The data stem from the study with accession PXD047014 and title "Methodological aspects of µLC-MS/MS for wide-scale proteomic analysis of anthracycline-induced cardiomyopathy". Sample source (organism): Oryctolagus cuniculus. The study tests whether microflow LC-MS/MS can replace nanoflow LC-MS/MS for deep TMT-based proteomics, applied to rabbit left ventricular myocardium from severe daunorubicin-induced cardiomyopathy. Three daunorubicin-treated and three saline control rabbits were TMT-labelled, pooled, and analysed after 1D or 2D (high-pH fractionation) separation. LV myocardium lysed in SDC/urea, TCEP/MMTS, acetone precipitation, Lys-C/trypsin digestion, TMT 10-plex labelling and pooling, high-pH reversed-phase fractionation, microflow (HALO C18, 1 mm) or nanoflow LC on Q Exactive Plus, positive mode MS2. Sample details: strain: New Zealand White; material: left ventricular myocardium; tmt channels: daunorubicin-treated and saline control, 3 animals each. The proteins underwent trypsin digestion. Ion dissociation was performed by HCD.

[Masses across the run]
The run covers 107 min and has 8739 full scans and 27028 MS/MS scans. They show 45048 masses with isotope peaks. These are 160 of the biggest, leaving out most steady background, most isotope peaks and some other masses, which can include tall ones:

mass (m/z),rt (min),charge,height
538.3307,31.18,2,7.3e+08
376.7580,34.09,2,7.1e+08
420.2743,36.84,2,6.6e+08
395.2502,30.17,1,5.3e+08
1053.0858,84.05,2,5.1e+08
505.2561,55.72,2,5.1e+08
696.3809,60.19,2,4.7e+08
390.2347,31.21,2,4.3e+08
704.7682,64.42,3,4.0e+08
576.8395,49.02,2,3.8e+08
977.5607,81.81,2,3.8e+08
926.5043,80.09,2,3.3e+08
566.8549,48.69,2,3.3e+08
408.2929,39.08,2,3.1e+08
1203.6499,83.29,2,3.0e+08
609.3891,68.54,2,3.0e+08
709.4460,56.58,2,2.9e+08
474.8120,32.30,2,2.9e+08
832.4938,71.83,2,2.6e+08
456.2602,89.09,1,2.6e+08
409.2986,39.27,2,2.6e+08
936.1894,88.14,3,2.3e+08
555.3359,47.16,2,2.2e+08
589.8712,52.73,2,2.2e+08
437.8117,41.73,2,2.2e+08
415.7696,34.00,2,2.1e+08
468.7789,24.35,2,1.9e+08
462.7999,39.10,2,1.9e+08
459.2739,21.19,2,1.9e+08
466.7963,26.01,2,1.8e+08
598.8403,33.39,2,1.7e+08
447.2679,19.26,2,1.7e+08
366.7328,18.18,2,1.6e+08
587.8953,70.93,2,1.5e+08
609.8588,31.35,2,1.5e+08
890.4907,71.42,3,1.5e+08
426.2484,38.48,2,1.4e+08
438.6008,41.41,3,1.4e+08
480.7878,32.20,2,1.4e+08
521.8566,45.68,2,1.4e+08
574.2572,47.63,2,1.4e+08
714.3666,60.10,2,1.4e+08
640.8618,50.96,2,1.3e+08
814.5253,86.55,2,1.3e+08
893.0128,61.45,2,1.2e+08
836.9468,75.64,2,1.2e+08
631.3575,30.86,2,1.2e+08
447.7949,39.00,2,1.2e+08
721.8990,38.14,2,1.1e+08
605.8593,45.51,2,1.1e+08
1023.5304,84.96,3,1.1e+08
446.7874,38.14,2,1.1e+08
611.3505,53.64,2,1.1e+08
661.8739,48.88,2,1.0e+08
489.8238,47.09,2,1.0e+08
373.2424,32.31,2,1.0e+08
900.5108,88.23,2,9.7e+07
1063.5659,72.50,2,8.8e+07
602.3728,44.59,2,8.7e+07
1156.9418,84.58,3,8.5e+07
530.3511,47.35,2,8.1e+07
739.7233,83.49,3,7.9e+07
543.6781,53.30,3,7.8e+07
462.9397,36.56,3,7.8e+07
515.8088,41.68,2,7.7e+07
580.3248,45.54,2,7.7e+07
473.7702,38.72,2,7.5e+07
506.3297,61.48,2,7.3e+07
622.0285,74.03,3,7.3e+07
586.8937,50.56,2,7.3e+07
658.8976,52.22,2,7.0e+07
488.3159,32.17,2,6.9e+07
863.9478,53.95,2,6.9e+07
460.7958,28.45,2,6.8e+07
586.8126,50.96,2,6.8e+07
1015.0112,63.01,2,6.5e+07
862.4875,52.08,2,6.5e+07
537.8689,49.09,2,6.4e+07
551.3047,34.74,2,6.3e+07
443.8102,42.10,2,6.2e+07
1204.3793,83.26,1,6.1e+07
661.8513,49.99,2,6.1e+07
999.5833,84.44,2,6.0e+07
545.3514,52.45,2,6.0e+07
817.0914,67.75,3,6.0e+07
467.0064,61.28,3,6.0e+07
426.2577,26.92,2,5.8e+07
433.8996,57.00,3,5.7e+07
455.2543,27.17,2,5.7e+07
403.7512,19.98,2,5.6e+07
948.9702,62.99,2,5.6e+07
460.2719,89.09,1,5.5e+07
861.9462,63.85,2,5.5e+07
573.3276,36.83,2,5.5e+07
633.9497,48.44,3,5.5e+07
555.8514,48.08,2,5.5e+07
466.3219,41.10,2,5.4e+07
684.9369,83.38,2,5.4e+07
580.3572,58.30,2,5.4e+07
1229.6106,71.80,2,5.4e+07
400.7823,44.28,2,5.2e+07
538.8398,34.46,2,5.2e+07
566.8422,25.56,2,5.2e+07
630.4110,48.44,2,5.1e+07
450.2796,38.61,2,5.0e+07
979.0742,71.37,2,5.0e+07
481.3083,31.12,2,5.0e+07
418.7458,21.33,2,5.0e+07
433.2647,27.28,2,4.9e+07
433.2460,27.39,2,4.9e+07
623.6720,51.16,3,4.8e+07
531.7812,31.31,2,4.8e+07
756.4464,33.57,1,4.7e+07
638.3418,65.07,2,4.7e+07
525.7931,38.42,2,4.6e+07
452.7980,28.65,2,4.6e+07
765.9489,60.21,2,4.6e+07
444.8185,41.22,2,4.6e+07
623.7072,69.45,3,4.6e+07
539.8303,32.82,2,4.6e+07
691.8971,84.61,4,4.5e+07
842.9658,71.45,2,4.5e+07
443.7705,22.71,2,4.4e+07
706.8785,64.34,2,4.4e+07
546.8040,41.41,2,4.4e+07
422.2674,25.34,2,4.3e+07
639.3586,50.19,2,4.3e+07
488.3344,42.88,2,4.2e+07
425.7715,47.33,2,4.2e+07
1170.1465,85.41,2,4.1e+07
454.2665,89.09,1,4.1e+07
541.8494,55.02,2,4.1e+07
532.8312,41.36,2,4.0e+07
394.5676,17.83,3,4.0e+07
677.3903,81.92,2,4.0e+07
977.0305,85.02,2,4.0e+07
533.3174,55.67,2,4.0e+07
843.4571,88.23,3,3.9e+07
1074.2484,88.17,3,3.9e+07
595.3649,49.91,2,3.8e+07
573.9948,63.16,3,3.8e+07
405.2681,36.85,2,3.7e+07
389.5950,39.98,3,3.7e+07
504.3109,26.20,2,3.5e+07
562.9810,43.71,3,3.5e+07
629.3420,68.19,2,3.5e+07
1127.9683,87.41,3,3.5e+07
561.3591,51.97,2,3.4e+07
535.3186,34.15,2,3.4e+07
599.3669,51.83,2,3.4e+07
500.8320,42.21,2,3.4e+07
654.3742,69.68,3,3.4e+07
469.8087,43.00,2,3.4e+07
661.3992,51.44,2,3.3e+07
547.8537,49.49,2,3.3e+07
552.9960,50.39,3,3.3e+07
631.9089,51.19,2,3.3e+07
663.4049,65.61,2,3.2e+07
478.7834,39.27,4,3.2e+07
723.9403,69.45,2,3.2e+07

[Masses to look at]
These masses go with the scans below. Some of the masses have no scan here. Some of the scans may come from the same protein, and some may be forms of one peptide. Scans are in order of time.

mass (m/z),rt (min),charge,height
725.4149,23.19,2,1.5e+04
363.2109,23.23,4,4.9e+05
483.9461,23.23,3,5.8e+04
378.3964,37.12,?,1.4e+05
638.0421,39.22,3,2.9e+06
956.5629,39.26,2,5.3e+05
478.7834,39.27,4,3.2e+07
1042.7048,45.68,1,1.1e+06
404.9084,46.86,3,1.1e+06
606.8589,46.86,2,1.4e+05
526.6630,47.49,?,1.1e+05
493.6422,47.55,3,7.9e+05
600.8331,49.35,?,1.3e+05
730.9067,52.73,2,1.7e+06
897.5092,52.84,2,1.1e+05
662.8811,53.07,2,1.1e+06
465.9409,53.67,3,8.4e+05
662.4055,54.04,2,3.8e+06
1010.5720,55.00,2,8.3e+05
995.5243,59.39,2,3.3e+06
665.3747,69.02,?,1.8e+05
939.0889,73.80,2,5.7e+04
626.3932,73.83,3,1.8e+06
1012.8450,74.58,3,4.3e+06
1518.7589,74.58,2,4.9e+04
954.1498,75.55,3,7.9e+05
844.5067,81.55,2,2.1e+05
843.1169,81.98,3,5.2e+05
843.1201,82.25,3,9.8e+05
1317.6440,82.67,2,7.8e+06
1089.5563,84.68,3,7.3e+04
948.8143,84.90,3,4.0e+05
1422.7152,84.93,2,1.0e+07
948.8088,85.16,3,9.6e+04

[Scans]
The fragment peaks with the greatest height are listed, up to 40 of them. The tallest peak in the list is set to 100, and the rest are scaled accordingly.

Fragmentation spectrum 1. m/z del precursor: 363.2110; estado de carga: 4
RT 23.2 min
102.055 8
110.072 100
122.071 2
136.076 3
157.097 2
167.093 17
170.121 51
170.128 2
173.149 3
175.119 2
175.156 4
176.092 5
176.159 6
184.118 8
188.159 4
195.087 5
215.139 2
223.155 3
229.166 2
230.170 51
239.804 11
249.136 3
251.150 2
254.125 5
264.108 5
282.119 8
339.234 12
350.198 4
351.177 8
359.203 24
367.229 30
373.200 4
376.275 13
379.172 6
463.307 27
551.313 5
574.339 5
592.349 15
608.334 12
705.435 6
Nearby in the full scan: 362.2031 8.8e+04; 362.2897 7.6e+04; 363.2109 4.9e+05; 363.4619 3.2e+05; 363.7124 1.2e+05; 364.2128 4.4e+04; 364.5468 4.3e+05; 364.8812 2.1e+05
Assignments:
* 102.055 = E immonium
* 110.072 = H immonium
* 167.093 = internal-GH-CO
* 184.118 = b(1)(2+)
* 195.087 = internal-GH
* 223.155 = y(2)-H2O(2+)
* 230.170 = intact tag
* 249.136 = b(5)(3+)
* 251.150 = internal-HL
* 264.108 = internal-SGH-H2O
* 282.119 = internal-SGH
* 339.234 = a(1)
* 367.229 = b(1)
* 373.200 = b(5)(2+)
* 376.275 = y(1)
* 379.172 = internal-PSGH
* 463.307 = y(2)
* 551.313 = b(3)
* 574.339 = y(3)-H2O
* 592.349 = y(3)
* 608.334 = b(4)
* 705.435 = y(4)
Peptide: (tmt)-HPSGHLESK(tmt)
Posterior probability: 99%

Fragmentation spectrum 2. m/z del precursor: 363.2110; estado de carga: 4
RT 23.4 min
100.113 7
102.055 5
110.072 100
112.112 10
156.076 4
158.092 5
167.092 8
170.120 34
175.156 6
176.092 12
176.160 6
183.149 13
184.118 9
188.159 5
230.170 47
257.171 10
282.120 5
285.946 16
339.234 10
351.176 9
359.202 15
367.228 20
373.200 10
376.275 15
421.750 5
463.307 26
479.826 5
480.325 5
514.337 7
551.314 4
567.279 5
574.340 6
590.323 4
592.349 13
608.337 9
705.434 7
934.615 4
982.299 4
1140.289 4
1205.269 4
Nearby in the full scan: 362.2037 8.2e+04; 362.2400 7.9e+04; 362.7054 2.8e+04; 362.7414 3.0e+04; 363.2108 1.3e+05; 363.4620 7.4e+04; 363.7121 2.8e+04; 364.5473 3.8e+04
The same precursor as scan 1 and at about the same time. Recurring here: that scan's b(1)(2+), b(3), b(4), b(5)(2+), y(1), y(2), y(3) and y(4).
Assignments:
* 102.055 = E immonium
* 110.072 = H immonium
* 184.118 = b(1)(2+)
* 230.170 = intact tag
* 282.120 = internal-SGH
* 339.234 = a(1)
* 367.228 = b(1)
* 373.200 = b(5)(2+)
* 376.275 = y(1)
* 421.750 = y(5)(2+)
* 463.307 = y(2)
* 551.314 = b(3)
* 574.340 = y(3)-H2O
* 590.323 = b(4)-H2O
* 592.349 = y(3)
* 608.337 = b(4)
* 705.434 = y(4)
Peptide: (tmt)-HPSGHLESK(tmt)
Posterior probability: 99%

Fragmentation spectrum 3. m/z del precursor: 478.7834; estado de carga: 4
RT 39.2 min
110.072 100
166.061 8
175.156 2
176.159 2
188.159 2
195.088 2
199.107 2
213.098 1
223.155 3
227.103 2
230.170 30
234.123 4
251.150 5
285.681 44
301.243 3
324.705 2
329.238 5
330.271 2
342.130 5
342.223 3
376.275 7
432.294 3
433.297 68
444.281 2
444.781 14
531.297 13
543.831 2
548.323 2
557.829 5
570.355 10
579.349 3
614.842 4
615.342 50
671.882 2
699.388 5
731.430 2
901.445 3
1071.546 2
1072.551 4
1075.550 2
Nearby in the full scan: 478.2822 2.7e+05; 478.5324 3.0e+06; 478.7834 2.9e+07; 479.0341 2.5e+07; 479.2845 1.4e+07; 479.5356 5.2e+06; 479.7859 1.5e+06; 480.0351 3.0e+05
Assignments:
* 110.072 = H immonium
* 195.088 = internal-HG
* 199.107 = internal-PE-CO
* 223.155 = internal-IH-CO
* 227.103 = internal-PE
* 230.170 = intact tag
* 251.150 = internal-IH
* 285.681 = y(3)(2+)
* 301.243 = a(1)
* 329.238 = b(1)
* 342.130 = internal-PED
* 342.223 = y(4)(2+)
* 376.275 = y(1)
* 433.297 = y(2)
* 444.781 = b(4)(2+)
* 531.297 = b(3)
* 557.829 = b(6)(2+)
* 570.355 = y(3)
* 615.342 = b(7)(2+)
* 671.882 = b(8)(2+)
* 699.388 = internal-DK(tmt)PE
Peptide: (tmt)-VSDK(tmt)PEDIHGK(tmt)
Posterior probability: 99%

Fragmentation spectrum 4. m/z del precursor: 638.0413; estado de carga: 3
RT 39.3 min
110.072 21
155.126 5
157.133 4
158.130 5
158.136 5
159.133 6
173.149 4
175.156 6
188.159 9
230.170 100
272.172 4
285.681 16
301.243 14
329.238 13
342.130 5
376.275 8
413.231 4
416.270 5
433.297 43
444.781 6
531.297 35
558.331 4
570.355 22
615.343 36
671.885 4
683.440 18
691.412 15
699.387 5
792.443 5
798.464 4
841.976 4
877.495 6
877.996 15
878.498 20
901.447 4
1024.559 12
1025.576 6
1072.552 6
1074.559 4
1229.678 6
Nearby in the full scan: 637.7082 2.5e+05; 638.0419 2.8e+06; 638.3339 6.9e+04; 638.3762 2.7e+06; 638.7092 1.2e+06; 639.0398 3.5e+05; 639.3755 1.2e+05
The same neutral mass as scan 3, at another charge and at about the same time. Recurring here: that scan's b(3), b(4)(2+), b(7)(2+), b(8)(2+), y(1), y(2), y(3) and y(3)(2+).
Assignments:
* 110.072 = H immonium
* 230.170 = intact tag
* 285.681 = y(3)(2+)
* 301.243 = a(1)
* 329.238 = b(1)
* 342.130 = internal-PED
* 376.275 = y(1)
* 416.270 = b(2)
* 433.297 = y(2)
* 444.781 = b(4)(2+)
* 531.297 = b(3)
* 570.355 = y(3)
* 615.343 = b(7)(2+)
* 671.885 = b(8)(2+)
* 683.440 = y(4)
* 691.412 = y(8)(2+)
* 699.387 = internal-DK(tmt)PE
* 792.443 = y(10)(2+)
* 798.464 = y(5)
* 1024.559 = y(7)
* 1229.678 = b(7)
Peptide: (tmt)-VSDK(tmt)PEDIHGK(tmt)
Posterior probability: 99%

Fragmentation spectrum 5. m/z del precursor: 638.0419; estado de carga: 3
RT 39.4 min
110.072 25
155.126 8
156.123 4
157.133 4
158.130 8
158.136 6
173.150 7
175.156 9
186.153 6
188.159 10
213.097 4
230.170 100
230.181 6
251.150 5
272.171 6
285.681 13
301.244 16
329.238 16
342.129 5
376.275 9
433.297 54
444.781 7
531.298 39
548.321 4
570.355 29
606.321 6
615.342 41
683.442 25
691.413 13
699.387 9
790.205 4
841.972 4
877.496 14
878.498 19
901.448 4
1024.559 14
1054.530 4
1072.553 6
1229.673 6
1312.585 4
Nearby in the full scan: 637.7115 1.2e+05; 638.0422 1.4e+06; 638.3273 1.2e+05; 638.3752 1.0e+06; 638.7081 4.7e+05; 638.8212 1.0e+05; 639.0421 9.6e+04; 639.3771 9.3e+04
The same neutral mass as scan 3, at another charge and at about the same time. Recurring here: scan 3's b(1), b(3), b(4)(2+), b(7)(2+), y(1), y(2), y(3) and y(3)(2+).
Assignments:
* 110.072 = H immonium
* 230.170 = intact tag
* 251.150 = internal-IH
* 285.681 = y(3)(2+)
* 301.244 = a(1)
* 329.238 = b(1)
* 342.129 = internal-PED
* 376.275 = y(1)
* 433.297 = y(2)
* 444.781 = b(4)(2+)
* 531.298 = b(3)
* 570.355 = y(3)
* 615.342 = b(7)(2+)
* 683.442 = y(4)
* 691.413 = y(8)(2+)
* 699.387 = internal-DK(tmt)PE
* 1024.559 = y(7)
* 1229.673 = b(7)
Peptide: (tmt)-VSDK(tmt)PEDIHGK(tmt)
Posterior probability: 99%

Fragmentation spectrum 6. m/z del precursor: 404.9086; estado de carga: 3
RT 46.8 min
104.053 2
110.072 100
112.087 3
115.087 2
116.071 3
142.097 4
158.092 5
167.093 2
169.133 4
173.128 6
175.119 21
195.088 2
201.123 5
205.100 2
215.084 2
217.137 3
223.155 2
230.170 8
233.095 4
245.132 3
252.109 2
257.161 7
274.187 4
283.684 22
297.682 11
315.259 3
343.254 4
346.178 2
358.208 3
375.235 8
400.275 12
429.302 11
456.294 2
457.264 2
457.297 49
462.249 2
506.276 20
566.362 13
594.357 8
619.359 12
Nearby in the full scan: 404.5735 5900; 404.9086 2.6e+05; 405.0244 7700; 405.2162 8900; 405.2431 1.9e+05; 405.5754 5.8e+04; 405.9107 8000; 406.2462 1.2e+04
Assignments:
* 104.053 = M immonium
* 110.072 = H immonium
* 112.087 = R-NH3 immonium
* 158.092 = y(1)-NH3
* 167.093 = internal-GH-CO
* 173.128 = internal-TV-CO
* 175.119 = y(1)
* 195.088 = internal-GH
* 201.123 = internal-TV
* 205.100 = internal-MT-CO
* 215.084 = internal-MT-H2O
* 217.137 = internal-LM-CO
* 230.170 = intact tag
* 233.095 = internal-MT
* 245.132 = internal-LM
* 252.109 = internal-GGH
* 257.161 = y(2)-NH3
* 274.187 = y(2)
* 297.682 = b(4)(2+)
* 315.259 = a(1)
* 343.254 = b(1)
* 346.178 = internal-LMT
* 358.208 = y(3)-NH3
* 375.235 = y(3)
* 400.275 = b(2)
* 429.302 = a(3)
* 457.297 = b(3)
* 506.276 = y(4)
* 566.362 = a(4)
* 594.357 = b(4)
* 619.359 = y(5)
Peptide: (tmt)-LGGHLMTVR
Posterior probability: 99%

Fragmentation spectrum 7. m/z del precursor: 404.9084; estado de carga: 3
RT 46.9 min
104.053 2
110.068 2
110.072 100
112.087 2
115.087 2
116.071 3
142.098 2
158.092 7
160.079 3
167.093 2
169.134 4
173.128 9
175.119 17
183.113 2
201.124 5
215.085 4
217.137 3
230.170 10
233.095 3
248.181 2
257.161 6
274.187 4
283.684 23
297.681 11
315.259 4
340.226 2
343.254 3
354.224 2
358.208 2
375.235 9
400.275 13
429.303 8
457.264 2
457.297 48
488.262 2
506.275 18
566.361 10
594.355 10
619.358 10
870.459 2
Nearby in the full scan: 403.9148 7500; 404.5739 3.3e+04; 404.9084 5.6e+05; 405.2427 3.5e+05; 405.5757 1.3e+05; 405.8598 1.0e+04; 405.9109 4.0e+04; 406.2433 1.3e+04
The same precursor as scan 6 and at about the same time. Recurring here: that scan's b(3), b(4), b(4)(2+), y(1), y(2), y(3), y(4) and y(5).
Assignments:
* 104.053 = M immonium
* 110.072 = H immonium
* 112.087 = R-NH3 immonium
* 158.092 = y(1)-NH3
* 173.128 = internal-TV-CO
* 175.119 = y(1)
* 183.113 = internal-TV-H2O
* 201.124 = internal-TV
* 215.085 = internal-MT-H2O
* 230.170 = intact tag
* 233.095 = internal-MT
* 257.161 = y(2)-NH3
* 274.187 = y(2)
* 297.681 = b(4)(2+)
* 315.259 = a(1)
* 343.254 = b(1)
* 354.224 = b(5)(2+)
* 358.208 = y(3)-NH3
* 375.235 = y(3)
* 400.275 = b(2)
* 429.303 = a(3)
* 457.297 = b(3)
* 488.262 = y(4)-H2O
* 506.275 = y(4)
* 566.361 = a(4)
* 594.355 = b(4)
* 619.358 = y(5)
* 870.459 = y(8)
Peptide: (tmt)-LGGHLMTVR
Posterior probability: 99%

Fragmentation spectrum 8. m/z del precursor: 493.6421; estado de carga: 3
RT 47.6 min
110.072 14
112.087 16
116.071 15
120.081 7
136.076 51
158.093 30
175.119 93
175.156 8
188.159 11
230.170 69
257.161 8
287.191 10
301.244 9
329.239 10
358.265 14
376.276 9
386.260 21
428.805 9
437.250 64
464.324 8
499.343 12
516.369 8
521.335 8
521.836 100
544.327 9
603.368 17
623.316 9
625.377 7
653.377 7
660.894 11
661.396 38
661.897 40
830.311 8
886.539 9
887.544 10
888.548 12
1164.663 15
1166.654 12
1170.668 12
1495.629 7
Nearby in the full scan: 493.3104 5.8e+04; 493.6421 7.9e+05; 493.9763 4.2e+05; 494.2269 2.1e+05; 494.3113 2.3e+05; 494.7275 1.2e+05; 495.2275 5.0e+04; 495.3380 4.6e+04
Assignments:
* 112.087 = R-NH3 immonium
* 136.076 = Y immonium
* 158.093 = y(1)-NH3
* 175.119 = y(1)
* 230.170 = intact tag
* 257.161 = y(2)-NH3
* 287.191 = b(1)
* 358.265 = a(2)
* 386.260 = b(2)
* 428.805 = b(4)(2+)
* 437.250 = y(3)
* 464.324 = b(5)(2+)
* 499.343 = b(3)
* 521.836 = b(6)(2+)
* 544.327 = internal-K(tmt)AD
* 603.368 = b(7)(2+)
* 623.316 = y(5)
Peptide: (tmt)-GVLK(tmt)ADYVR
Posterior probability: 99%

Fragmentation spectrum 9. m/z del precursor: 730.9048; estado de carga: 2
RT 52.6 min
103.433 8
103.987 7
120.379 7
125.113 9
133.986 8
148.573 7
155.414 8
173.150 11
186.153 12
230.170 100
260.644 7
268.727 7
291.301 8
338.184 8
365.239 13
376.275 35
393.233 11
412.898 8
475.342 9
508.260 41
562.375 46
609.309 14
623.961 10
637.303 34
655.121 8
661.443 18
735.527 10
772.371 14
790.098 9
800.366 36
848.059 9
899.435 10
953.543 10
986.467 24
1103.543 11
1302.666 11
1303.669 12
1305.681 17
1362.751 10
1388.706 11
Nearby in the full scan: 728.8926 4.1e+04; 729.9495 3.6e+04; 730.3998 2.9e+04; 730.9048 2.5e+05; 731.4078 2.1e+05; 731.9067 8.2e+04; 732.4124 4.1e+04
Assignments:
* 230.170 = intact tag
* 365.239 = a(1)
* 376.275 = y(1)
* 393.233 = b(1)
* 475.342 = y(2)
* 508.260 = b(2)
* 562.375 = y(3)
* 609.309 = a(3)
* 637.303 = b(3)
* 661.443 = y(4)
* 772.371 = a(4)
* 800.366 = b(4)
* 899.435 = b(5)
* 953.543 = y(6)
* 986.467 = b(6)
Peptide: (tmt)-YDEYVSVK(tmt)
Posterior probability: 99%

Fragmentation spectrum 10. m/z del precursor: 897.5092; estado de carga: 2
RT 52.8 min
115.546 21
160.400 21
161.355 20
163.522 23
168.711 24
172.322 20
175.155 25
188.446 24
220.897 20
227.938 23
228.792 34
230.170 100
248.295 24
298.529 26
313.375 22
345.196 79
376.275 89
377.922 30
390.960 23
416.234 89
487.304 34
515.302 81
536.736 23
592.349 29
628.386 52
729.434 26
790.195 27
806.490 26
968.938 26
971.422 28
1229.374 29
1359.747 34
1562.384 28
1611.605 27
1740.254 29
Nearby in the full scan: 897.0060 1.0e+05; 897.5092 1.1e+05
Assignments:
* 230.170 = intact tag
* 345.196 = b(1)
* 376.275 = y(1)
* 416.234 = b(2)
* 487.304 = a(3)
* 515.302 = b(3)
* 592.349 = y(3)
* 628.386 = b(4)
* 729.434 = b(5)
Peptide: (tmt)-DAVITSNGTLTDK(tmt) via the M+1 peak
Posterior probability: 99%

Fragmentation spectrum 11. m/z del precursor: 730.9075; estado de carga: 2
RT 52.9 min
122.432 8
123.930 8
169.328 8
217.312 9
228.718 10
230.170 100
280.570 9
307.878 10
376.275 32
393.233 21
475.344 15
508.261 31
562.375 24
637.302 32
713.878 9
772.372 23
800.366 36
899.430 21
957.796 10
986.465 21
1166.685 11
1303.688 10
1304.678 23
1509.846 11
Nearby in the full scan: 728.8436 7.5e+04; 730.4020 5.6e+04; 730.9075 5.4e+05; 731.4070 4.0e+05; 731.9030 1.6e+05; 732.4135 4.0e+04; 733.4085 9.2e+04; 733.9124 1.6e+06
Same precursor as scan 9 and at about the same time. Shared peaks include scan 9's b(2), b(3), b(4), b(5), b(6), y(1), y(2) and y(3).
Assignments:
* 230.170 = intact tag
* 376.275 = y(1)
* 393.233 = b(1)
* 475.344 = y(2)
* 508.261 = b(2)
* 562.375 = y(3)
* 637.302 = b(3)
* 772.372 = a(4)
* 800.366 = b(4)
* 899.430 = b(5)
* 986.465 = b(6)
Peptide: (tmt)-YDEYVSVK(tmt)
Posterior probability: 99%

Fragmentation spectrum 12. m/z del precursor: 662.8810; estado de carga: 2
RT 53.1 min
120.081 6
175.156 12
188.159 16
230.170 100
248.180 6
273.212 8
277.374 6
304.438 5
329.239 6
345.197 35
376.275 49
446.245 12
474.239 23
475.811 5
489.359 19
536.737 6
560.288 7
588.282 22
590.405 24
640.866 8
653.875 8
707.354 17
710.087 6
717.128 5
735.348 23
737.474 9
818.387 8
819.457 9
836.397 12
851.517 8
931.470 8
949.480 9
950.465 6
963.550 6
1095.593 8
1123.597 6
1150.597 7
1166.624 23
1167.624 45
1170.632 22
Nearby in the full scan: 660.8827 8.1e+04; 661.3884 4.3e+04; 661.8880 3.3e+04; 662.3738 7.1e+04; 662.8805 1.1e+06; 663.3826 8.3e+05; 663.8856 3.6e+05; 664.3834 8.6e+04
Assignments:
* 120.081 = F immonium
* 230.170 = intact tag
* 345.197 = b(1)
* 376.275 = y(1)
* 446.245 = a(2)
* 474.239 = b(2)
* 489.359 = y(2)
* 560.288 = a(3)
* 588.282 = b(3)
* 590.405 = y(3)
* 653.875 = precursor-H2O(2+)
* 707.354 = a(4)
* 735.348 = b(4)
* 737.474 = y(4)
* 818.387 = b(5)-H2O
* 836.397 = b(5)
* 851.517 = y(5)
* 931.470 = b(6)-H2O
* 949.480 = b(6)
Peptide: (tmt)-DENFTLK(tmt)
Posterior probability: 99%

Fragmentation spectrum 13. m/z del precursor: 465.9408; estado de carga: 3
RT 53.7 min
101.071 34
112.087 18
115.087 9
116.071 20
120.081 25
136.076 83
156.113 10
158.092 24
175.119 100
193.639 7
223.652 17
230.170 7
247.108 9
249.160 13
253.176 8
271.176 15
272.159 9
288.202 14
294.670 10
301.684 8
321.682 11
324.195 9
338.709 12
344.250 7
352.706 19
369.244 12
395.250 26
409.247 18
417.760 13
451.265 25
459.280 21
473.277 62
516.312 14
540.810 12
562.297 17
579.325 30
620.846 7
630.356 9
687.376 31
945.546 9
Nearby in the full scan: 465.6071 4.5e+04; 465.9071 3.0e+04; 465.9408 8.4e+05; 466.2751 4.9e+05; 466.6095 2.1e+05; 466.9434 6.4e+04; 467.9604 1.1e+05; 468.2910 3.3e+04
Assignments:
* 101.071 = Q immonium
* 112.087 = R-NH3 immonium
* 120.081 = F immonium
* 136.076 = Y immonium
* 158.092 = y(1)-NH3
* 175.119 = y(1)
* 193.639 = b(1)(2+)
* 230.170 = intact tag
* 271.176 = y(2)-NH3
* 288.202 = y(2)
* 324.195 = b(3)(2+)
* 352.706 = b(4)(2+)
* 409.247 = b(5)(2+)
* 451.265 = y(3)
* 473.277 = b(6)(2+)
* 516.312 = b(2)-NH3
* 562.297 = y(4)-NH3
* 579.325 = y(4)
* 630.356 = b(3)-NH3
* 687.376 = b(4)-NH3
* 945.546 = b(6)
Peptide: (tmt)-RFNGLQYLR
Posterior probability: 99%

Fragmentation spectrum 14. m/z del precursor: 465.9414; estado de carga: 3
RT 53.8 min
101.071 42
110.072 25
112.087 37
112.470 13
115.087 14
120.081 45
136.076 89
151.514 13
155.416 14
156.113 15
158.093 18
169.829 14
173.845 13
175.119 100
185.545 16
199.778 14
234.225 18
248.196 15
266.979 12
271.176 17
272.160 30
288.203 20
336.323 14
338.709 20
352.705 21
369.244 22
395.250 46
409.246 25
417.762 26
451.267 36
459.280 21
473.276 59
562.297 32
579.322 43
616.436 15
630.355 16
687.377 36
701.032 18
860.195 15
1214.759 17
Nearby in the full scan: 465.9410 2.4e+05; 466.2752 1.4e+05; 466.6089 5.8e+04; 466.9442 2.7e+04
The same precursor as scan 13 and at about the same time. The peaks in common include scan 13's b(4)(2+), b(5)(2+), b(6)(2+), y(1), y(2), y(3) and y(4).
Assignments:
* 101.071 = Q immonium
* 112.087 = R-NH3 immonium
* 120.081 = F immonium
* 136.076 = Y immonium
* 158.093 = y(1)-NH3
* 175.119 = y(1)
* 271.176 = y(2)-NH3
* 288.203 = y(2)
* 352.705 = b(4)(2+)
* 409.246 = b(5)(2+)
* 451.267 = y(3)
* 473.276 = b(6)(2+)
* 562.297 = y(4)-NH3
* 579.322 = y(4)
* 630.355 = b(3)-NH3
* 687.377 = b(4)-NH3
Peptide: (tmt)-RFNGLQYLR
Posterior probability: 99%

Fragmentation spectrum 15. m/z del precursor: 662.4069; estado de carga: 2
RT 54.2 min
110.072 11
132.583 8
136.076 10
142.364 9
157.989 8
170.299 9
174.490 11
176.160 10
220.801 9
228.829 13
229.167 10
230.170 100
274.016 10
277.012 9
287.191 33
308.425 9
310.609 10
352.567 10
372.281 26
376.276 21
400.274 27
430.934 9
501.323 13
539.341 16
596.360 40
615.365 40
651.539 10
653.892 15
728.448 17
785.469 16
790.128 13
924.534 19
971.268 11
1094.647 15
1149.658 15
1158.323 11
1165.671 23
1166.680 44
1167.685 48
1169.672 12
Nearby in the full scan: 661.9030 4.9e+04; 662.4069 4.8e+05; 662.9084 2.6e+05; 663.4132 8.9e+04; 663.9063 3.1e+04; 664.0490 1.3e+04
Assignments:
* 136.076 = Y immonium
* 230.170 = intact tag
* 287.191 = b(1)
* 372.281 = a(2)
* 376.276 = y(1)
* 400.274 = b(2)
* 501.323 = b(3)
* 539.341 = y(2)
* 596.360 = y(3)
* 615.365 = b(4)
* 653.892 = precursor-NH3(2+)
* 728.448 = b(5)
* 785.469 = b(6)
* 924.534 = y(6)
Peptide: (tmt)-GITNLGYK(tmt)
Posterior probability: 99%

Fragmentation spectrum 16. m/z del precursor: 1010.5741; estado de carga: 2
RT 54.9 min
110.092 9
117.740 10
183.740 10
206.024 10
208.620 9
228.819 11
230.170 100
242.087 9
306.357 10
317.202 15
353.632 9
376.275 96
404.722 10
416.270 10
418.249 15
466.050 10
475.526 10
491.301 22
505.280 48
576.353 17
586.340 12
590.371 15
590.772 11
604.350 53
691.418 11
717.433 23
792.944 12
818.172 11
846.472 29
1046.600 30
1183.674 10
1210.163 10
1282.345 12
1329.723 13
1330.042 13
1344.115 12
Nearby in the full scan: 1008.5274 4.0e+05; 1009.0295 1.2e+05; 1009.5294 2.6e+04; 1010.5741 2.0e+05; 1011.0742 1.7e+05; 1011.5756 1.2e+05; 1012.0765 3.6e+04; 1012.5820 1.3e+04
Assignments:
* 230.170 = intact tag
* 317.202 = b(1)
* 376.275 = y(1)
* 418.249 = b(2)
* 491.301 = y(2)
* 505.280 = b(3)
* 576.353 = a(4)
* 586.340 = b(4)-H2O
* 590.371 = y(3)
* 604.350 = b(4)
* 691.418 = y(4)
* 717.433 = b(5)
* 792.944 = y(13)-H2O(2+)
* 846.472 = b(6)
* 1046.600 = y(8)
* 1329.723 = b(11)
Peptide: (tmt)-STSVIEQGGIQTVDK(tmt)
Posterior probability: 99%

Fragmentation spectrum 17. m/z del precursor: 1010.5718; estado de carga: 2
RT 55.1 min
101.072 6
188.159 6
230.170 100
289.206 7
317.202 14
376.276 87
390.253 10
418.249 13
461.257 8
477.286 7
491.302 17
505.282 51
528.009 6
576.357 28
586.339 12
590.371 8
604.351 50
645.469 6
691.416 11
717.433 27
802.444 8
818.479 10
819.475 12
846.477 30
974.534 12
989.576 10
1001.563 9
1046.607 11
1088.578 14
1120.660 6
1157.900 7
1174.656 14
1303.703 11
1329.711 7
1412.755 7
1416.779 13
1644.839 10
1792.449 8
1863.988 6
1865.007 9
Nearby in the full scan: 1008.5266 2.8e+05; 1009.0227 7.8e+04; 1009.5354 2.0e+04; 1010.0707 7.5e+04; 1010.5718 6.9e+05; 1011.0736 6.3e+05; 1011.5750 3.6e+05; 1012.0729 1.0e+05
Same precursor as scan 16 and at about the same time. The peaks in common include scan 16's b(5), b(6), b(11), y(1), y(2), y(3), y(4) and y(8).
Assignments:
* 101.072 = Q immonium
* 230.170 = intact tag
* 289.206 = a(1)
* 317.202 = b(1)
* 376.276 = y(1)
* 390.253 = a(2)
* 418.249 = b(2)
* 477.286 = a(3)
* 491.302 = y(2)
* 505.282 = b(3)
* 576.357 = a(4)
* 586.339 = b(4)-H2O
* 590.371 = y(3)
* 604.351 = b(4)
* 691.416 = y(4)
* 717.433 = b(5)
* 802.444 = y(5)-NH3
* 818.479 = a(6)
* 819.475 = y(5)
* 846.477 = b(6)
* 974.534 = b(7)
* 989.576 = y(7)
* 1001.563 = precursor-H2O(2+)
* 1046.607 = y(8)
* 1088.578 = b(9)
* 1174.656 = y(9)
* 1303.703 = y(10)
* 1329.711 = b(11)
* 1412.755 = b(12)-H2O
* 1416.779 = y(11)
Peptide: (tmt)-STSVIEQGGIQTVDK(tmt)
Posterior probability: 99%

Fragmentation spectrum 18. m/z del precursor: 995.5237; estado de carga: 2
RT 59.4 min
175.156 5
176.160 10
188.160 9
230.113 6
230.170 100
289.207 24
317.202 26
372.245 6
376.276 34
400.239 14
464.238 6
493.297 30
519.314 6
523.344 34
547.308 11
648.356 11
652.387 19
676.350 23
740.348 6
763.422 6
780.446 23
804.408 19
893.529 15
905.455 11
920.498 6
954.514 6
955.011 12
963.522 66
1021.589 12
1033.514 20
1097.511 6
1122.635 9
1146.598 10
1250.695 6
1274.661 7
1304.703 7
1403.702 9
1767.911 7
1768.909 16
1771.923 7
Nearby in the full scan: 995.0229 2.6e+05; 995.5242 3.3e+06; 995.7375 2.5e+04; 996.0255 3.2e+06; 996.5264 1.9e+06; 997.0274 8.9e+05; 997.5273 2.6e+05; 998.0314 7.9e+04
Assignments:
* 230.170 = intact tag
* 289.207 = a(1)
* 317.202 = b(1)
* 376.276 = y(1)
* 400.239 = b(2)-CH4SO
* 464.238 = b(2)
* 523.344 = y(2)
* 547.308 = b(3)-CH4SO
* 652.387 = y(3)
* 676.350 = b(4)-CH4SO
* 740.348 = b(4)
* 763.422 = y(4)-NH3
* 780.446 = y(4)
* 804.408 = b(5)-CH4SO
* 893.529 = y(5)
* 905.455 = b(6)-CH4SO
* 963.522 = precursor-CH4SO(2+)
* 1021.589 = y(6)
* 1033.514 = b(7)-CH4SO
* 1097.511 = b(7)
* 1122.635 = y(7)
* 1146.598 = b(8)-CH4SO
* 1250.695 = y(8)
* 1274.661 = b(9)-CH4SO
* 1403.702 = b(10)-CH4SO
Peptide: (tmt)-SM(ox)FEQTQIQEFK(tmt)
Posterior probability: 99%

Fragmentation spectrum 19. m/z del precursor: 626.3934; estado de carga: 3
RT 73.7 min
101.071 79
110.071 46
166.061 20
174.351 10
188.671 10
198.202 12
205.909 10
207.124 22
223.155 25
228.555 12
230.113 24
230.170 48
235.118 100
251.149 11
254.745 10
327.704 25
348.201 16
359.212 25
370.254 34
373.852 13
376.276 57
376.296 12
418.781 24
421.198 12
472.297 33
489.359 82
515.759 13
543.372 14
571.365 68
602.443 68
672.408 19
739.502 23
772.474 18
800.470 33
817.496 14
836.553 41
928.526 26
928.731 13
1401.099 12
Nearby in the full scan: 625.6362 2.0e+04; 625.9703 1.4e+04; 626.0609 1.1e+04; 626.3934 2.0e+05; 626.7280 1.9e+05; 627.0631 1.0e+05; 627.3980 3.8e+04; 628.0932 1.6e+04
Assignments:
* 101.071 = Q immonium
* 110.071 = H immonium
* 207.124 = internal-PH-CO
* 223.155 = internal-HL-CO
* 230.113 = internal-TQ
* 230.170 = intact tag
* 235.118 = internal-PH
* 251.149 = internal-HL
* 348.201 = internal-LPH
* 359.212 = b(1)
* 370.254 = y(4)(2+)
* 376.276 = y(1)
* 418.781 = y(5)(2+)
* 472.297 = b(2)
* 489.359 = y(2)
* 543.372 = a(3)
* 571.365 = b(3)
* 602.443 = y(3)
* 672.408 = b(4)
* 739.502 = y(4)
* 772.474 = a(5)
* 800.470 = b(5)
* 836.553 = y(5)
* 928.526 = b(6)
Peptide: (tmt)-ELVTQQLPHLLK(tmt)
Posterior probability: 99%

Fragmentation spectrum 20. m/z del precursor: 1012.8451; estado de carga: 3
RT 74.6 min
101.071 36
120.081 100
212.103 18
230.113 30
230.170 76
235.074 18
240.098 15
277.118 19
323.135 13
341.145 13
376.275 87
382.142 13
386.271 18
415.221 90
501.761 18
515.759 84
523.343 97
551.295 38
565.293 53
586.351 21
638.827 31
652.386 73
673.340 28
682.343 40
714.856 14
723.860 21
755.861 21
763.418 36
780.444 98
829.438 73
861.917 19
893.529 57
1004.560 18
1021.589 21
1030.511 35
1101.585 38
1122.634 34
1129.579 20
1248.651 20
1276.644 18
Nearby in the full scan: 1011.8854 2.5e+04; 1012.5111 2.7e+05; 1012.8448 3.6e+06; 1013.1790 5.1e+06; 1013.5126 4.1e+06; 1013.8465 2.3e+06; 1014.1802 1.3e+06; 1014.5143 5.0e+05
Compared with scan 18, the neutral mass is about 1046.48 Da heavier. The peaks in common include scan 18's y(1), y(2), y(3), y(4), y(5), y(6) and y(7).
Assignments:
* 101.071 = Q immonium
* 120.081 = F immonium
* 212.103 = internal-QT-H2O
* 230.113 = internal-QT
* 230.170 = intact tag
* 235.074 = internal-SM(ox)
* 277.118 = internal-FE
* 376.275 = y(1)
* 382.142 = internal-FSM(ox)
* 386.271 = b(1)
* 415.221 = b(6)(2+)
* 515.759 = b(8)(2+)
* 523.343 = y(2)
* 565.293 = b(9)(2+)
* 586.351 = b(3)
* 638.827 = b(10)(2+)
* 652.386 = y(3)
* 673.340 = b(11)-H2O(2+)
* 682.343 = b(11)(2+)
* 755.861 = b(12)(2+)
* 763.418 = y(4)-NH3
* 780.444 = y(4)
* 829.438 = b(6)
* 893.529 = y(5)
* 1004.560 = y(6)-NH3
* 1021.589 = y(6)
* 1030.511 = b(8)
* 1101.585 = a(9)
* 1122.634 = y(7)
* 1129.579 = b(9)
* 1248.651 = a(10)
* 1276.644 = b(10)
Peptide: (tmt)-RAEGAN(deam)SNVFSM(ox)FEQTQIQEFK(tmt)
Posterior probability: 98%

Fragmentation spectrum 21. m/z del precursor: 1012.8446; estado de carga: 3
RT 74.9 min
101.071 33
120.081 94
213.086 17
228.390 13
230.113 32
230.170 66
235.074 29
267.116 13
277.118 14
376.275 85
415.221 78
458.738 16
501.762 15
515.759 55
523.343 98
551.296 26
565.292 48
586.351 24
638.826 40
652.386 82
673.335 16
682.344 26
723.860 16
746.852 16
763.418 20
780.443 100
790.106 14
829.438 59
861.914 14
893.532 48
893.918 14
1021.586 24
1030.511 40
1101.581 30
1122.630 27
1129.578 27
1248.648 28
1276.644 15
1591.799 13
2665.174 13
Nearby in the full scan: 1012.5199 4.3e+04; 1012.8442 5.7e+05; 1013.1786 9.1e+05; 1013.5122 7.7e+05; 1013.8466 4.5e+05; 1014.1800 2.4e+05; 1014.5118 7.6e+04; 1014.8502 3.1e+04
Same precursor as scan 20 and at about the same time. Recurring here: that scan's b(11)(2+), y(1), y(2), y(3), y(4), y(5), y(6) and y(7).
Assignments:
* 101.071 = Q immonium
* 120.081 = F immonium
* 230.113 = internal-QT
* 230.170 = intact tag
* 235.074 = internal-SM(ox)
* 277.118 = internal-FE
* 376.275 = y(1)
* 415.221 = b(6)(2+)
* 458.738 = b(7)(2+)
* 515.759 = b(8)(2+)
* 523.343 = y(2)
* 565.292 = b(9)(2+)
* 586.351 = b(3)
* 638.826 = b(10)(2+)
* 652.386 = y(3)
* 673.335 = b(11)-H2O(2+)
* 682.344 = b(11)(2+)
* 746.852 = b(12)-H2O(2+)
* 763.418 = y(4)-NH3
* 780.443 = y(4)
* 829.438 = b(6)
* 893.532 = y(5)
* 893.918 = b(14)(2+)
* 1021.586 = y(6)
* 1030.511 = b(8)
* 1101.581 = a(9)
* 1122.630 = y(7)
* 1129.578 = b(9)
* 1248.648 = a(10)
* 1276.644 = b(10)
Peptide: (tmt)-RAEGAN(deam)SNVFSM(ox)FEQTQIQEFK(tmt)
Posterior probability: 98%

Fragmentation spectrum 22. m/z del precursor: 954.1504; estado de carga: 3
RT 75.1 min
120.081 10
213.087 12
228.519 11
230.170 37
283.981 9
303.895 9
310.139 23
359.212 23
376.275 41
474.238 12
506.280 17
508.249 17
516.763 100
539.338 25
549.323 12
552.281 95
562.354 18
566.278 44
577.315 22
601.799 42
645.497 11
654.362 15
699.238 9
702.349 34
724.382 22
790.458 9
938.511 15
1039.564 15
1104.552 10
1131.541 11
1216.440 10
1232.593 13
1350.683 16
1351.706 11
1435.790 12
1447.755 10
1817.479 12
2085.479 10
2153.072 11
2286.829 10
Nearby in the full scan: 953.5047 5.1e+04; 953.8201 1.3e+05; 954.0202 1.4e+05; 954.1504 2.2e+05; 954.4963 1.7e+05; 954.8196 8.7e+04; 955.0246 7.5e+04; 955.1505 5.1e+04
Assignments:
* 120.081 = F immonium
* 230.170 = intact tag
* 310.139 = internal-PPD
* 376.275 = y(1)
* 474.238 = b(2)
* 539.338 = y(2)
* 654.362 = y(3)
* 702.349 = b(4)
* 724.382 = y(11)(2+)
* 938.511 = y(6)
* 1039.564 = y(7)
* 1131.541 = b(8)-CH4SO
* 1447.755 = y(11)
Peptide: (tmt)-DEIDQM(ox)FAAFPPDVTGNLDYK(tmt)
Posterior probability: 90%

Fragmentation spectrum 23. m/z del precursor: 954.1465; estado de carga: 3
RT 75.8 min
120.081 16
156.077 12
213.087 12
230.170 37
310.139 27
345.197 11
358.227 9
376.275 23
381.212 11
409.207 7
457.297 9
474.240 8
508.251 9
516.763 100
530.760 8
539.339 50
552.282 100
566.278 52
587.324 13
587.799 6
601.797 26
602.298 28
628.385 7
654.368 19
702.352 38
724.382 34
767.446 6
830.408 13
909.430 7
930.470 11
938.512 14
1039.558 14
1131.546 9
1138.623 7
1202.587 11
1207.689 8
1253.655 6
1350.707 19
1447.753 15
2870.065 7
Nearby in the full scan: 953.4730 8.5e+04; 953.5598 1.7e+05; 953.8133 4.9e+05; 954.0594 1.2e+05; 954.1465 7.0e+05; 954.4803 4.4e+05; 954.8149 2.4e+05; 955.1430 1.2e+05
The same precursor as scan 22. Recurring here: scan 22's b(4), y(1), y(2), y(3), y(6), y(7), y(11) and y(11)(2+).
Assignments:
* 120.081 = F immonium
* 230.170 = intact tag
* 310.139 = internal-PPD
* 345.197 = b(1)
* 376.275 = y(1)
* 409.207 = internal-PPDV
* 474.240 = b(2)
* 539.339 = y(2)
* 587.324 = b(3)
* 654.368 = y(3)
* 702.352 = b(4)
* 724.382 = y(11)(2+)
* 767.446 = y(4)
* 830.408 = b(5)
* 938.512 = y(6)
* 1039.558 = y(7)
* 1131.546 = b(8)-CH4SO
* 1138.623 = y(8)
* 1202.587 = b(9)-CH4SO
* 1253.655 = y(9)
* 1350.707 = y(10)
* 1447.753 = y(11)
Peptide: (tmt)-DEIDQM(ox)FAAFPPDVTGNLDYK(tmt)
Posterior probability: 99%

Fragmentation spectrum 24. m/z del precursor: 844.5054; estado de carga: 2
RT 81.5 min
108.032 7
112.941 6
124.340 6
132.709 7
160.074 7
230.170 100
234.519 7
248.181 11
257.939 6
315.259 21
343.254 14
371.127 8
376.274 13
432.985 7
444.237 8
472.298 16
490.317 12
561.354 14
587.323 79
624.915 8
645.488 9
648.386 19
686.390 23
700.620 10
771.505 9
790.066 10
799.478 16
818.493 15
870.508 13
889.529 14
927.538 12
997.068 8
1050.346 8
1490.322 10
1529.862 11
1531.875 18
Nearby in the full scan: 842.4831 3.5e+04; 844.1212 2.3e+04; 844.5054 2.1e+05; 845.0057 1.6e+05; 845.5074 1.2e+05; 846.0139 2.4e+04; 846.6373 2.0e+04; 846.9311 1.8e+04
Assignments:
* 230.170 = intact tag
* 315.259 = a(1)
* 343.254 = b(1)
* 376.274 = y(1)
* 472.298 = b(2)
* 490.317 = y(2)
* 561.354 = y(3)
* 587.323 = b(3)
* 648.386 = y(4)
* 686.390 = b(4)
* 799.478 = b(5)
* 818.493 = y(6)
* 870.508 = b(6)
* 889.529 = y(7)
* 927.538 = b(7)
Peptide: (tmt)-IEDVLAGLSANK(tmt)
Posterior probability: 99%

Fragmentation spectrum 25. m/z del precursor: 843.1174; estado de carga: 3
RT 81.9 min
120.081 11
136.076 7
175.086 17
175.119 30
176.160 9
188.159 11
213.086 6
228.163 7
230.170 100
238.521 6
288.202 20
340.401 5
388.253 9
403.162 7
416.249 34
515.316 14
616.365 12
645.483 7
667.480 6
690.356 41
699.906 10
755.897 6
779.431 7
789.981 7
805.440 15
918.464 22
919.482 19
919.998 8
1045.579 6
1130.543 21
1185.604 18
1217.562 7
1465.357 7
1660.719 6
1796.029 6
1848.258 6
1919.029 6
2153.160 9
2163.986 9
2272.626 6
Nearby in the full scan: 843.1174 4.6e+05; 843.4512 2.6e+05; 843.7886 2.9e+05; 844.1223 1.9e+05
Assignments:
* 120.081 = F immonium
* 136.076 = Y immonium
* 175.119 = y(1)
* 213.086 = internal-PD
* 230.170 = intact tag
* 288.202 = y(2)
* 388.253 = a(1)
* 403.162 = internal-AW(ox)E
* 416.249 = b(1)
* 515.316 = b(2)
* 616.365 = b(3)
* 690.356 = y(5)
* 779.431 = b(4)
* 805.440 = b(9)(2+)
* 918.464 = y(7)
* 1130.543 = y(9)
Peptide: (tmt)-WVTYFNK(tmt)PDIDAW(ox)ELR
Posterior probability: 70%
Close rivals: other, probability 30%

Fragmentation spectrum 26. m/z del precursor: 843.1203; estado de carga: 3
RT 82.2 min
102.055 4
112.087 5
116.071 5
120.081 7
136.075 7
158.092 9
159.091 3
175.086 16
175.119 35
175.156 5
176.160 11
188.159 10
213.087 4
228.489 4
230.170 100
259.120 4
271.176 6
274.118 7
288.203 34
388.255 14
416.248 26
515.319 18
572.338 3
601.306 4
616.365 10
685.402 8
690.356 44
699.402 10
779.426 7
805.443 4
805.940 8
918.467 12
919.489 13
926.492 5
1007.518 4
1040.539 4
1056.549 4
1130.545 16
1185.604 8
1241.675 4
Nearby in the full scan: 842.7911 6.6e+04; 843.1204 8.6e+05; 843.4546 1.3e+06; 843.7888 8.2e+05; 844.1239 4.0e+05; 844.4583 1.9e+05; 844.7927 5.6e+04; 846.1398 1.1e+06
Assignments:
* 102.055 = E immonium
* 112.087 = R-NH3 immonium
* 120.081 = F immonium
* 136.075 = Y immonium
* 158.092 = y(1)-NH3
* 159.091 = W immonium
* 175.119 = y(1)
* 213.087 = internal-PD
* 230.170 = intact tag
* 271.176 = y(2)-NH3
* 274.118 = internal-AW(ox)
* 288.203 = y(2)
* 388.255 = a(1)
* 416.248 = b(1)
* 515.319 = b(2)
* 601.306 = y(4)-H2O
* 616.365 = b(3)
* 690.356 = y(5)
* 699.402 = b(7)(2+)
* 779.426 = b(4)
* 805.443 = b(9)(2+)
* 805.940 = b(9)(2+) iso1
* 918.467 = y(7)
* 919.489 = b(11)(2+)
* 926.492 = b(5)
* 1040.539 = b(6)
* 1056.549 = y(15)(2+)
* 1130.545 = y(9)
Peptide: (tmt)-WVTYFNK(tmt)PDIDAW(ox)ELR
Posterior probability: 70%
Close rivals: other, probability 30%

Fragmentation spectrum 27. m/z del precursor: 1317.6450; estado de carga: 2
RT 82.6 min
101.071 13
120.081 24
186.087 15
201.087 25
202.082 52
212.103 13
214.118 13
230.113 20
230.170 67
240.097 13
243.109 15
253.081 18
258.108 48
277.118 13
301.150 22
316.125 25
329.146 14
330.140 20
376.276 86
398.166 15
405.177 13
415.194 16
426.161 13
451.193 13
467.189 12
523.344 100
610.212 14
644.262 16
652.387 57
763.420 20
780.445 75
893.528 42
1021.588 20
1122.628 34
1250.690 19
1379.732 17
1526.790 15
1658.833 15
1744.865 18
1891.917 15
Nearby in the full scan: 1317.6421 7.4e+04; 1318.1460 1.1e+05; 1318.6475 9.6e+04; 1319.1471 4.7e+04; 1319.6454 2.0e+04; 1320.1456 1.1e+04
Relative to scan 18, this peptide measures about 644.24 Da heavier. The peaks in common include that scan's y(1), y(2), y(3), y(4), y(5), y(6), y(7) and y(8).
Assignments:
* 101.071 = Q immonium
* 120.081 = F immonium
* 186.087 = internal-AN
* 201.087 = b(2)
* 202.082 = internal-NS
* 214.118 = internal-NV
* 230.113 = a(3)
* 230.170 = intact tag
* 240.097 = b(3)-H2O
* 243.109 = internal-GAN
* 258.108 = b(3)
* 277.118 = internal-FE
* 301.150 = a(4)
* 316.125 = internal-NSN
* 329.146 = b(4)
* 330.140 = internal-GANS
* 376.276 = y(1)
* 405.177 = internal-FEQ
* 415.194 = internal-NSNV
* 426.161 = b(5)-NH3
* 523.344 = y(2)
* 644.262 = b(7)
* 652.387 = y(3)
* 763.420 = y(4)-NH3
* 780.445 = y(4)
* 893.528 = y(5)
* 1021.588 = y(6)
* 1122.628 = y(7)
* 1250.690 = y(8)
* 1379.732 = y(9)
* 1526.790 = y(10)
* 1744.865 = y(12)
Peptide: AEGANSNVFSMFEQTQIQEFK(tmt)
Posterior probability: 99%

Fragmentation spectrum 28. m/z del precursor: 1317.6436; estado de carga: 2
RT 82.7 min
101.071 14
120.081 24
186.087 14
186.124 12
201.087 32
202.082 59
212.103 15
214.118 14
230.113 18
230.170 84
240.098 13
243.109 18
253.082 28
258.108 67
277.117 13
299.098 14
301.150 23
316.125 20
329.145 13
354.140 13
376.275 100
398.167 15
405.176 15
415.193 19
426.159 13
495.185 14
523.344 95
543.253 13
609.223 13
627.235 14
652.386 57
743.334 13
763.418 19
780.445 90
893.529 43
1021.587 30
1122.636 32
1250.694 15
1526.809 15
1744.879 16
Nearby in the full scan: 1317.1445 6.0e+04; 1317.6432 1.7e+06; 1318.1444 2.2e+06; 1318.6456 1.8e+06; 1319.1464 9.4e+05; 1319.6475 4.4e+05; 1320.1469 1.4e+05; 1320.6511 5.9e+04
The same precursor as scan 27 and at about the same time. Shared peaks include that scan's y(3), y(4), y(5), y(6), y(7), y(8), y(10) and y(12).
Assignments:
* 101.071 = Q immonium
* 120.081 = F immonium
* 186.087 = internal-AN
* 186.124 = internal-NV-CO
* 201.087 = b(2)
* 202.082 = internal-NS
* 214.118 = internal-NV
* 230.113 = a(3)
* 230.170 = intact tag
* 240.098 = b(3)-H2O
* 243.109 = internal-GAN
* 258.108 = b(3)
* 277.117 = internal-FE
* 301.150 = a(4)
* 316.125 = internal-NSN
* 329.145 = b(4)
* 376.275 = y(1)
* 405.176 = internal-FEQ
* 415.193 = internal-NSNV
* 426.159 = b(5)-NH3
* 523.344 = y(2)
* 627.235 = b(7)-NH3
* 652.386 = y(3)
* 743.334 = b(8)
* 763.418 = y(4)-NH3
* 780.445 = y(4)
* 893.529 = y(5)
* 1021.587 = y(6)
* 1122.636 = y(7)
* 1250.694 = y(8)
* 1526.809 = y(10)
* 1744.879 = y(12)
Peptide: AEGANSNVFSMFEQTQIQEFK(tmt)
Posterior probability: 99%

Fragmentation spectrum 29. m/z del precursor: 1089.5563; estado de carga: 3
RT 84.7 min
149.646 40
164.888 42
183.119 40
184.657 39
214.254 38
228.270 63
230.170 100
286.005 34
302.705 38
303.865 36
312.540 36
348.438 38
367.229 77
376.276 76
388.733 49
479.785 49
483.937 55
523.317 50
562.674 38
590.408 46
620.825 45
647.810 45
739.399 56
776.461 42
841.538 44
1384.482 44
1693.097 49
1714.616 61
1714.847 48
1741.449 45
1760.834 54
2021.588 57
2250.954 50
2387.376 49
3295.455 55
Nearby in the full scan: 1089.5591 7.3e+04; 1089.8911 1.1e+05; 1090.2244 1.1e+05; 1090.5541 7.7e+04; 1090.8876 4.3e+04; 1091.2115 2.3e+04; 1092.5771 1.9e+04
Assignments:
* 230.170 = intact tag
* 367.229 = b(1)
* 376.276 = y(1)
* 388.733 = b(6)(2+)
* 479.785 = b(8)-H2O(2+)
* 523.317 = b(3)
* 590.408 = y(3)
* 739.399 = y(4)
* 776.461 = b(6)
Peptide: (tmt)-HVGPGVLSMANAGPNTN(deam)GSQFFIC(mmts)TIK(tmt) via the M+1 peak
Posterior probability: 35%
Close rivals: (tmt)-HVGPGVLSMANAGPN(deam)TNGSQFFIC(mmts)TIK(tmt) via the M+1 peak, probability 10%; (tmt)-HVGPGVLSMAN(deam)AGPNTNGSQFFIC(mmts)TIK(tmt) via the M+1 peak, probability 10%; other, probability 45%

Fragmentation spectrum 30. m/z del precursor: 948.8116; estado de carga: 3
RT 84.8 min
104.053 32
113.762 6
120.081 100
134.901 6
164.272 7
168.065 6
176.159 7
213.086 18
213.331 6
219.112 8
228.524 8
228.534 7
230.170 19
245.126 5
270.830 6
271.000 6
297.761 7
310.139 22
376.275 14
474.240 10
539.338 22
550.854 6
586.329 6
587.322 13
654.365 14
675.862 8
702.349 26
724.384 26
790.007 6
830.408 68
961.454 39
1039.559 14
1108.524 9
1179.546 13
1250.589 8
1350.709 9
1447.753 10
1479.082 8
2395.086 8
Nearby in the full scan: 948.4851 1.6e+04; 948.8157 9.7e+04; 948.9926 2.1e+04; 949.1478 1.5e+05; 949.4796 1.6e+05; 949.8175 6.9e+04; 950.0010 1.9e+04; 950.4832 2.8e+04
Relative to scan 23, the neutral mass is about 16.00 Da lighter. Recurring here: scan 23's b(5), y(1), y(2), y(3), y(7), y(10), y(11) and y(11)(2+).
Assignments:
* 104.053 = M immonium
* 120.081 = F immonium
* 213.086 = internal-PD
* 219.112 = internal-FA
* 230.170 = intact tag
* 245.126 = internal-FP
* 310.139 = internal-PPD
* 376.275 = y(1)
* 474.240 = b(2)
* 539.338 = y(2)
* 587.322 = b(3)
* 654.365 = y(3)
* 675.862 = y(10)(2+)
* 702.349 = b(4)
* 724.384 = y(11)(2+)
* 830.408 = b(5)
* 961.454 = b(6)
* 1039.559 = y(7)
* 1108.524 = b(7)
* 1179.546 = b(8)
* 1250.589 = b(9)
* 1350.709 = y(10)
* 1447.753 = y(11)
Peptide: (tmt)-DEIDQMFAAFPPDVTGNLDYK(tmt)
Posterior probability: 99%

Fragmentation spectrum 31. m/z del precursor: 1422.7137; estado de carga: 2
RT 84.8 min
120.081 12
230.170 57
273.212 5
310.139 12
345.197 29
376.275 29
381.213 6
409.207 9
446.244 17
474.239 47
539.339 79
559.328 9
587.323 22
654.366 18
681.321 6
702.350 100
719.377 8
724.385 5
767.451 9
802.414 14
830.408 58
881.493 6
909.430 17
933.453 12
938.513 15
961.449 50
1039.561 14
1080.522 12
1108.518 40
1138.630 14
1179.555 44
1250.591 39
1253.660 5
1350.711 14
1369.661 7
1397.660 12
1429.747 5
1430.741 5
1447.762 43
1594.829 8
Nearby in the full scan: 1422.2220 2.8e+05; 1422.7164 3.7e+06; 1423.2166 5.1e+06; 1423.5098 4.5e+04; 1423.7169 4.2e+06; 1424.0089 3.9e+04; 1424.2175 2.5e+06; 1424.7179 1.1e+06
The same neutral mass as scan 30, in a different charge state and at about the same time. The peaks in common include that scan's b(9), y(1), y(2), y(3), y(7), y(10), y(11) and y(11)(2+).
Assignments:
* 120.081 = F immonium
* 230.170 = intact tag
* 310.139 = internal-PPD
* 345.197 = b(1)
* 376.275 = y(1)
* 409.207 = internal-PPDV
* 446.244 = a(2)
* 474.239 = b(2)
* 539.339 = y(2)
* 559.328 = a(3)
* 587.323 = b(3)
* 654.366 = y(3)
* 702.350 = b(4)
* 724.385 = y(11)(2+)
* 767.451 = y(4)
* 802.414 = a(5)
* 830.408 = b(5)
* 881.493 = y(5)
* 933.453 = a(6)
* 938.513 = y(6)
* 961.449 = b(6)
* 1039.561 = y(7)
* 1080.522 = a(7)
* 1108.518 = b(7)
* 1138.630 = y(8)
* 1179.555 = b(8)
* 1250.591 = b(9)
* 1253.660 = y(9)
* 1350.711 = y(10)
* 1369.661 = a(10)
* 1397.660 = b(10)
* 1429.747 = y(11)-H2O
* 1430.741 = y(11)-NH3
* 1447.762 = y(11)
* 1594.829 = y(12)
Peptide: (tmt)-DEIDQMFAAFPPDVTGNLDYK(tmt)
Posterior probability: 99%

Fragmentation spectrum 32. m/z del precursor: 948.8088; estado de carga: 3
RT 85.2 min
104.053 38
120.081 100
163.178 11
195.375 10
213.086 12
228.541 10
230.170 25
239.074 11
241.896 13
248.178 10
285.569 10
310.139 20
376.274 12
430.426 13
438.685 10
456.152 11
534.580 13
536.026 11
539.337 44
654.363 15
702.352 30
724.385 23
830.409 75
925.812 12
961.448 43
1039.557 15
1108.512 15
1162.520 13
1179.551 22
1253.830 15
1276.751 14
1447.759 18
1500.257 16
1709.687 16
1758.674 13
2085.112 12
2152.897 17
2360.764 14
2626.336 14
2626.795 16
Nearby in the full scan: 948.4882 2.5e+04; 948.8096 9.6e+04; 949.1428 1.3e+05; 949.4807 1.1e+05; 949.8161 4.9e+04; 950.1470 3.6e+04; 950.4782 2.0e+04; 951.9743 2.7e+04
The same neutral mass as scan 31, at another charge and at about the same time. Recurring here: that scan's b(7), b(8), y(1), y(2), y(3), y(7), y(11) and y(11)(2+).
Assignments:
* 104.053 = M immonium
* 120.081 = F immonium
* 213.086 = internal-PD
* 230.170 = intact tag
* 310.139 = internal-PPD
* 376.274 = y(1)
* 539.337 = y(2)
* 654.363 = y(3)
* 702.352 = b(4)
* 724.385 = y(11)(2+)
* 830.409 = b(5)
* 961.448 = b(6)
* 1039.557 = y(7)
* 1108.512 = b(7)
* 1162.520 = b(8)-NH3
* 1179.551 = b(8)
* 1447.759 = y(11)
Peptide: (tmt)-DEIDQMFAAFPPDVTGNLDYK(tmt)
Posterior probability: 99%

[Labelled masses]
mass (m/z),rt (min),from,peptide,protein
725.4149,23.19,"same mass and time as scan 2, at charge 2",(tmt)-HPSGHLESK(tmt),AASS
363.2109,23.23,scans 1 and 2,(tmt)-HPSGHLESK(tmt),AASS
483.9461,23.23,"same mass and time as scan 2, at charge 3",(tmt)-HPSGHLESK(tmt),AASS
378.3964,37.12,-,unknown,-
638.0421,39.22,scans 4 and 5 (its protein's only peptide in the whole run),(tmt)-VSDK(tmt)PEDIHGK(tmt),"ATPase inhibitor, mitochondrial (G1TES2) (rests on one peptide)"
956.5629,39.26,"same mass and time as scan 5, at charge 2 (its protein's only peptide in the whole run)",(tmt)-VSDK(tmt)PEDIHGK(tmt),"ATPase inhibitor, mitochondrial (G1TES2) (rests on one peptide)"
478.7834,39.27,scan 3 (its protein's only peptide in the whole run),(tmt)-VSDK(tmt)PEDIHGK(tmt),"ATPase inhibitor, mitochondrial (G1TES2) (rests on one peptide)"
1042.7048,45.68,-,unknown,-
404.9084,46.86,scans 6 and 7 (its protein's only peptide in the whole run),(tmt)-LGGHLMTVR,Thbd (rests on one peptide)
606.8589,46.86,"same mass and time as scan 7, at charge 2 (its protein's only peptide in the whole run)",(tmt)-LGGHLMTVR,Thbd (rests on one peptide)
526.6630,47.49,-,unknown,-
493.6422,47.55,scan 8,(tmt)-GVLK(tmt)ADYVR,MYL2
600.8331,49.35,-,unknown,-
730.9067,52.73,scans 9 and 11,(tmt)-YDEYVSVK(tmt),Programmed cell death 6-interacting protein (G1TEG8)
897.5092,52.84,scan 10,(tmt)-DAVITSNGTLTDK(tmt) via the M+1 peak,AASS
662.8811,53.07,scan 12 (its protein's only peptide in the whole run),(tmt)-DENFTLK(tmt),PPIF (rests on one peptide)
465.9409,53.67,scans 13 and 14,(tmt)-RFNGLQYLR,LUM
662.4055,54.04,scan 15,(tmt)-GITNLGYK(tmt),AASS
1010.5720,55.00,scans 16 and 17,(tmt)-STSVIEQGGIQTVDK(tmt),Programmed cell death 6-interacting protein (G1TEG8)
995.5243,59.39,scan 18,(tmt)-SM(ox)FEQTQIQEFK(tmt),MYL2
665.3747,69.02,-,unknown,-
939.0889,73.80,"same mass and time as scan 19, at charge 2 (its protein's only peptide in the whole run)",(tmt)-ELVTQQLPHLLK(tmt),S100A13 (rests on one peptide)
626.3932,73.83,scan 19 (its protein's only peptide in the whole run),(tmt)-ELVTQQLPHLLK(tmt),S100A13 (rests on one peptide)
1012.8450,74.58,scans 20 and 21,(tmt)-RAEGAN(deam)SNVFSM(ox)FEQTQIQEFK(tmt),MYL2
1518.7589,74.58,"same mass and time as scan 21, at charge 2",(tmt)-RAEGAN(deam)SNVFSM(ox)FEQTQIQEFK(tmt),MYL2
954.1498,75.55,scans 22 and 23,(tmt)-DEIDQM(ox)FAAFPPDVTGNLDYK(tmt),MYL2
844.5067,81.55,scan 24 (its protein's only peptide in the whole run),(tmt)-IEDVLAGLSANK(tmt),PLEKHA7 (rests on one peptide)
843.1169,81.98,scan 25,(tmt)-WVTYFNK(tmt)PDIDAW(ox)ELR (uncertain),"COX5A, if the peptide is right"
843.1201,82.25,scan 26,(tmt)-WVTYFNK(tmt)PDIDAW(ox)ELR (uncertain),"COX5A, if the peptide is right"
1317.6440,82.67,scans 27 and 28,AEGANSNVFSMFEQTQIQEFK(tmt),MYL2
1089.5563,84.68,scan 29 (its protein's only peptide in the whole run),(tmt)-HVGPGVLSMANAGPNTN(deam)GSQFFIC(mmts)TIK(tmt) via the M+1 peak (only a guess),"PPIF, if the peptide is right (rests on one peptide)"
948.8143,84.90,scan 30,(tmt)-DEIDQMFAAFPPDVTGNLDYK(tmt),MYL2
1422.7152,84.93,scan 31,(tmt)-DEIDQMFAAFPPDVTGNLDYK(tmt),MYL2
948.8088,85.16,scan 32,(tmt)-DEIDQMFAAFPPDVTGNLDYK(tmt),MYL2

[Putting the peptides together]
- Scans 1, 2, 10 and 15: 3 peptides of Alpha-aminoadipic semialdehyde synthase, mitochondrial (AASS, G1T508). These scans cover residues 49-56, 446-458 and 846-854 of its 926 residues.
- Scans 8, 18, 20, 21, 22, 23, 27, 28, 30, 31 and 32: 5 peptides of Myosin regulatory light chain 2, ventricular/cardiac muscle isoform (MYL2, Q7M2V4). These scans cover residues 9-30, 112-120 and 133-153 of its 165 residues.
- Scans 9, 11, 16 and 17: 2 peptides of Programmed cell death 6-interacting protein (G1TEG8). These scans cover residues 270-277 and 400-414 of its 847 residues.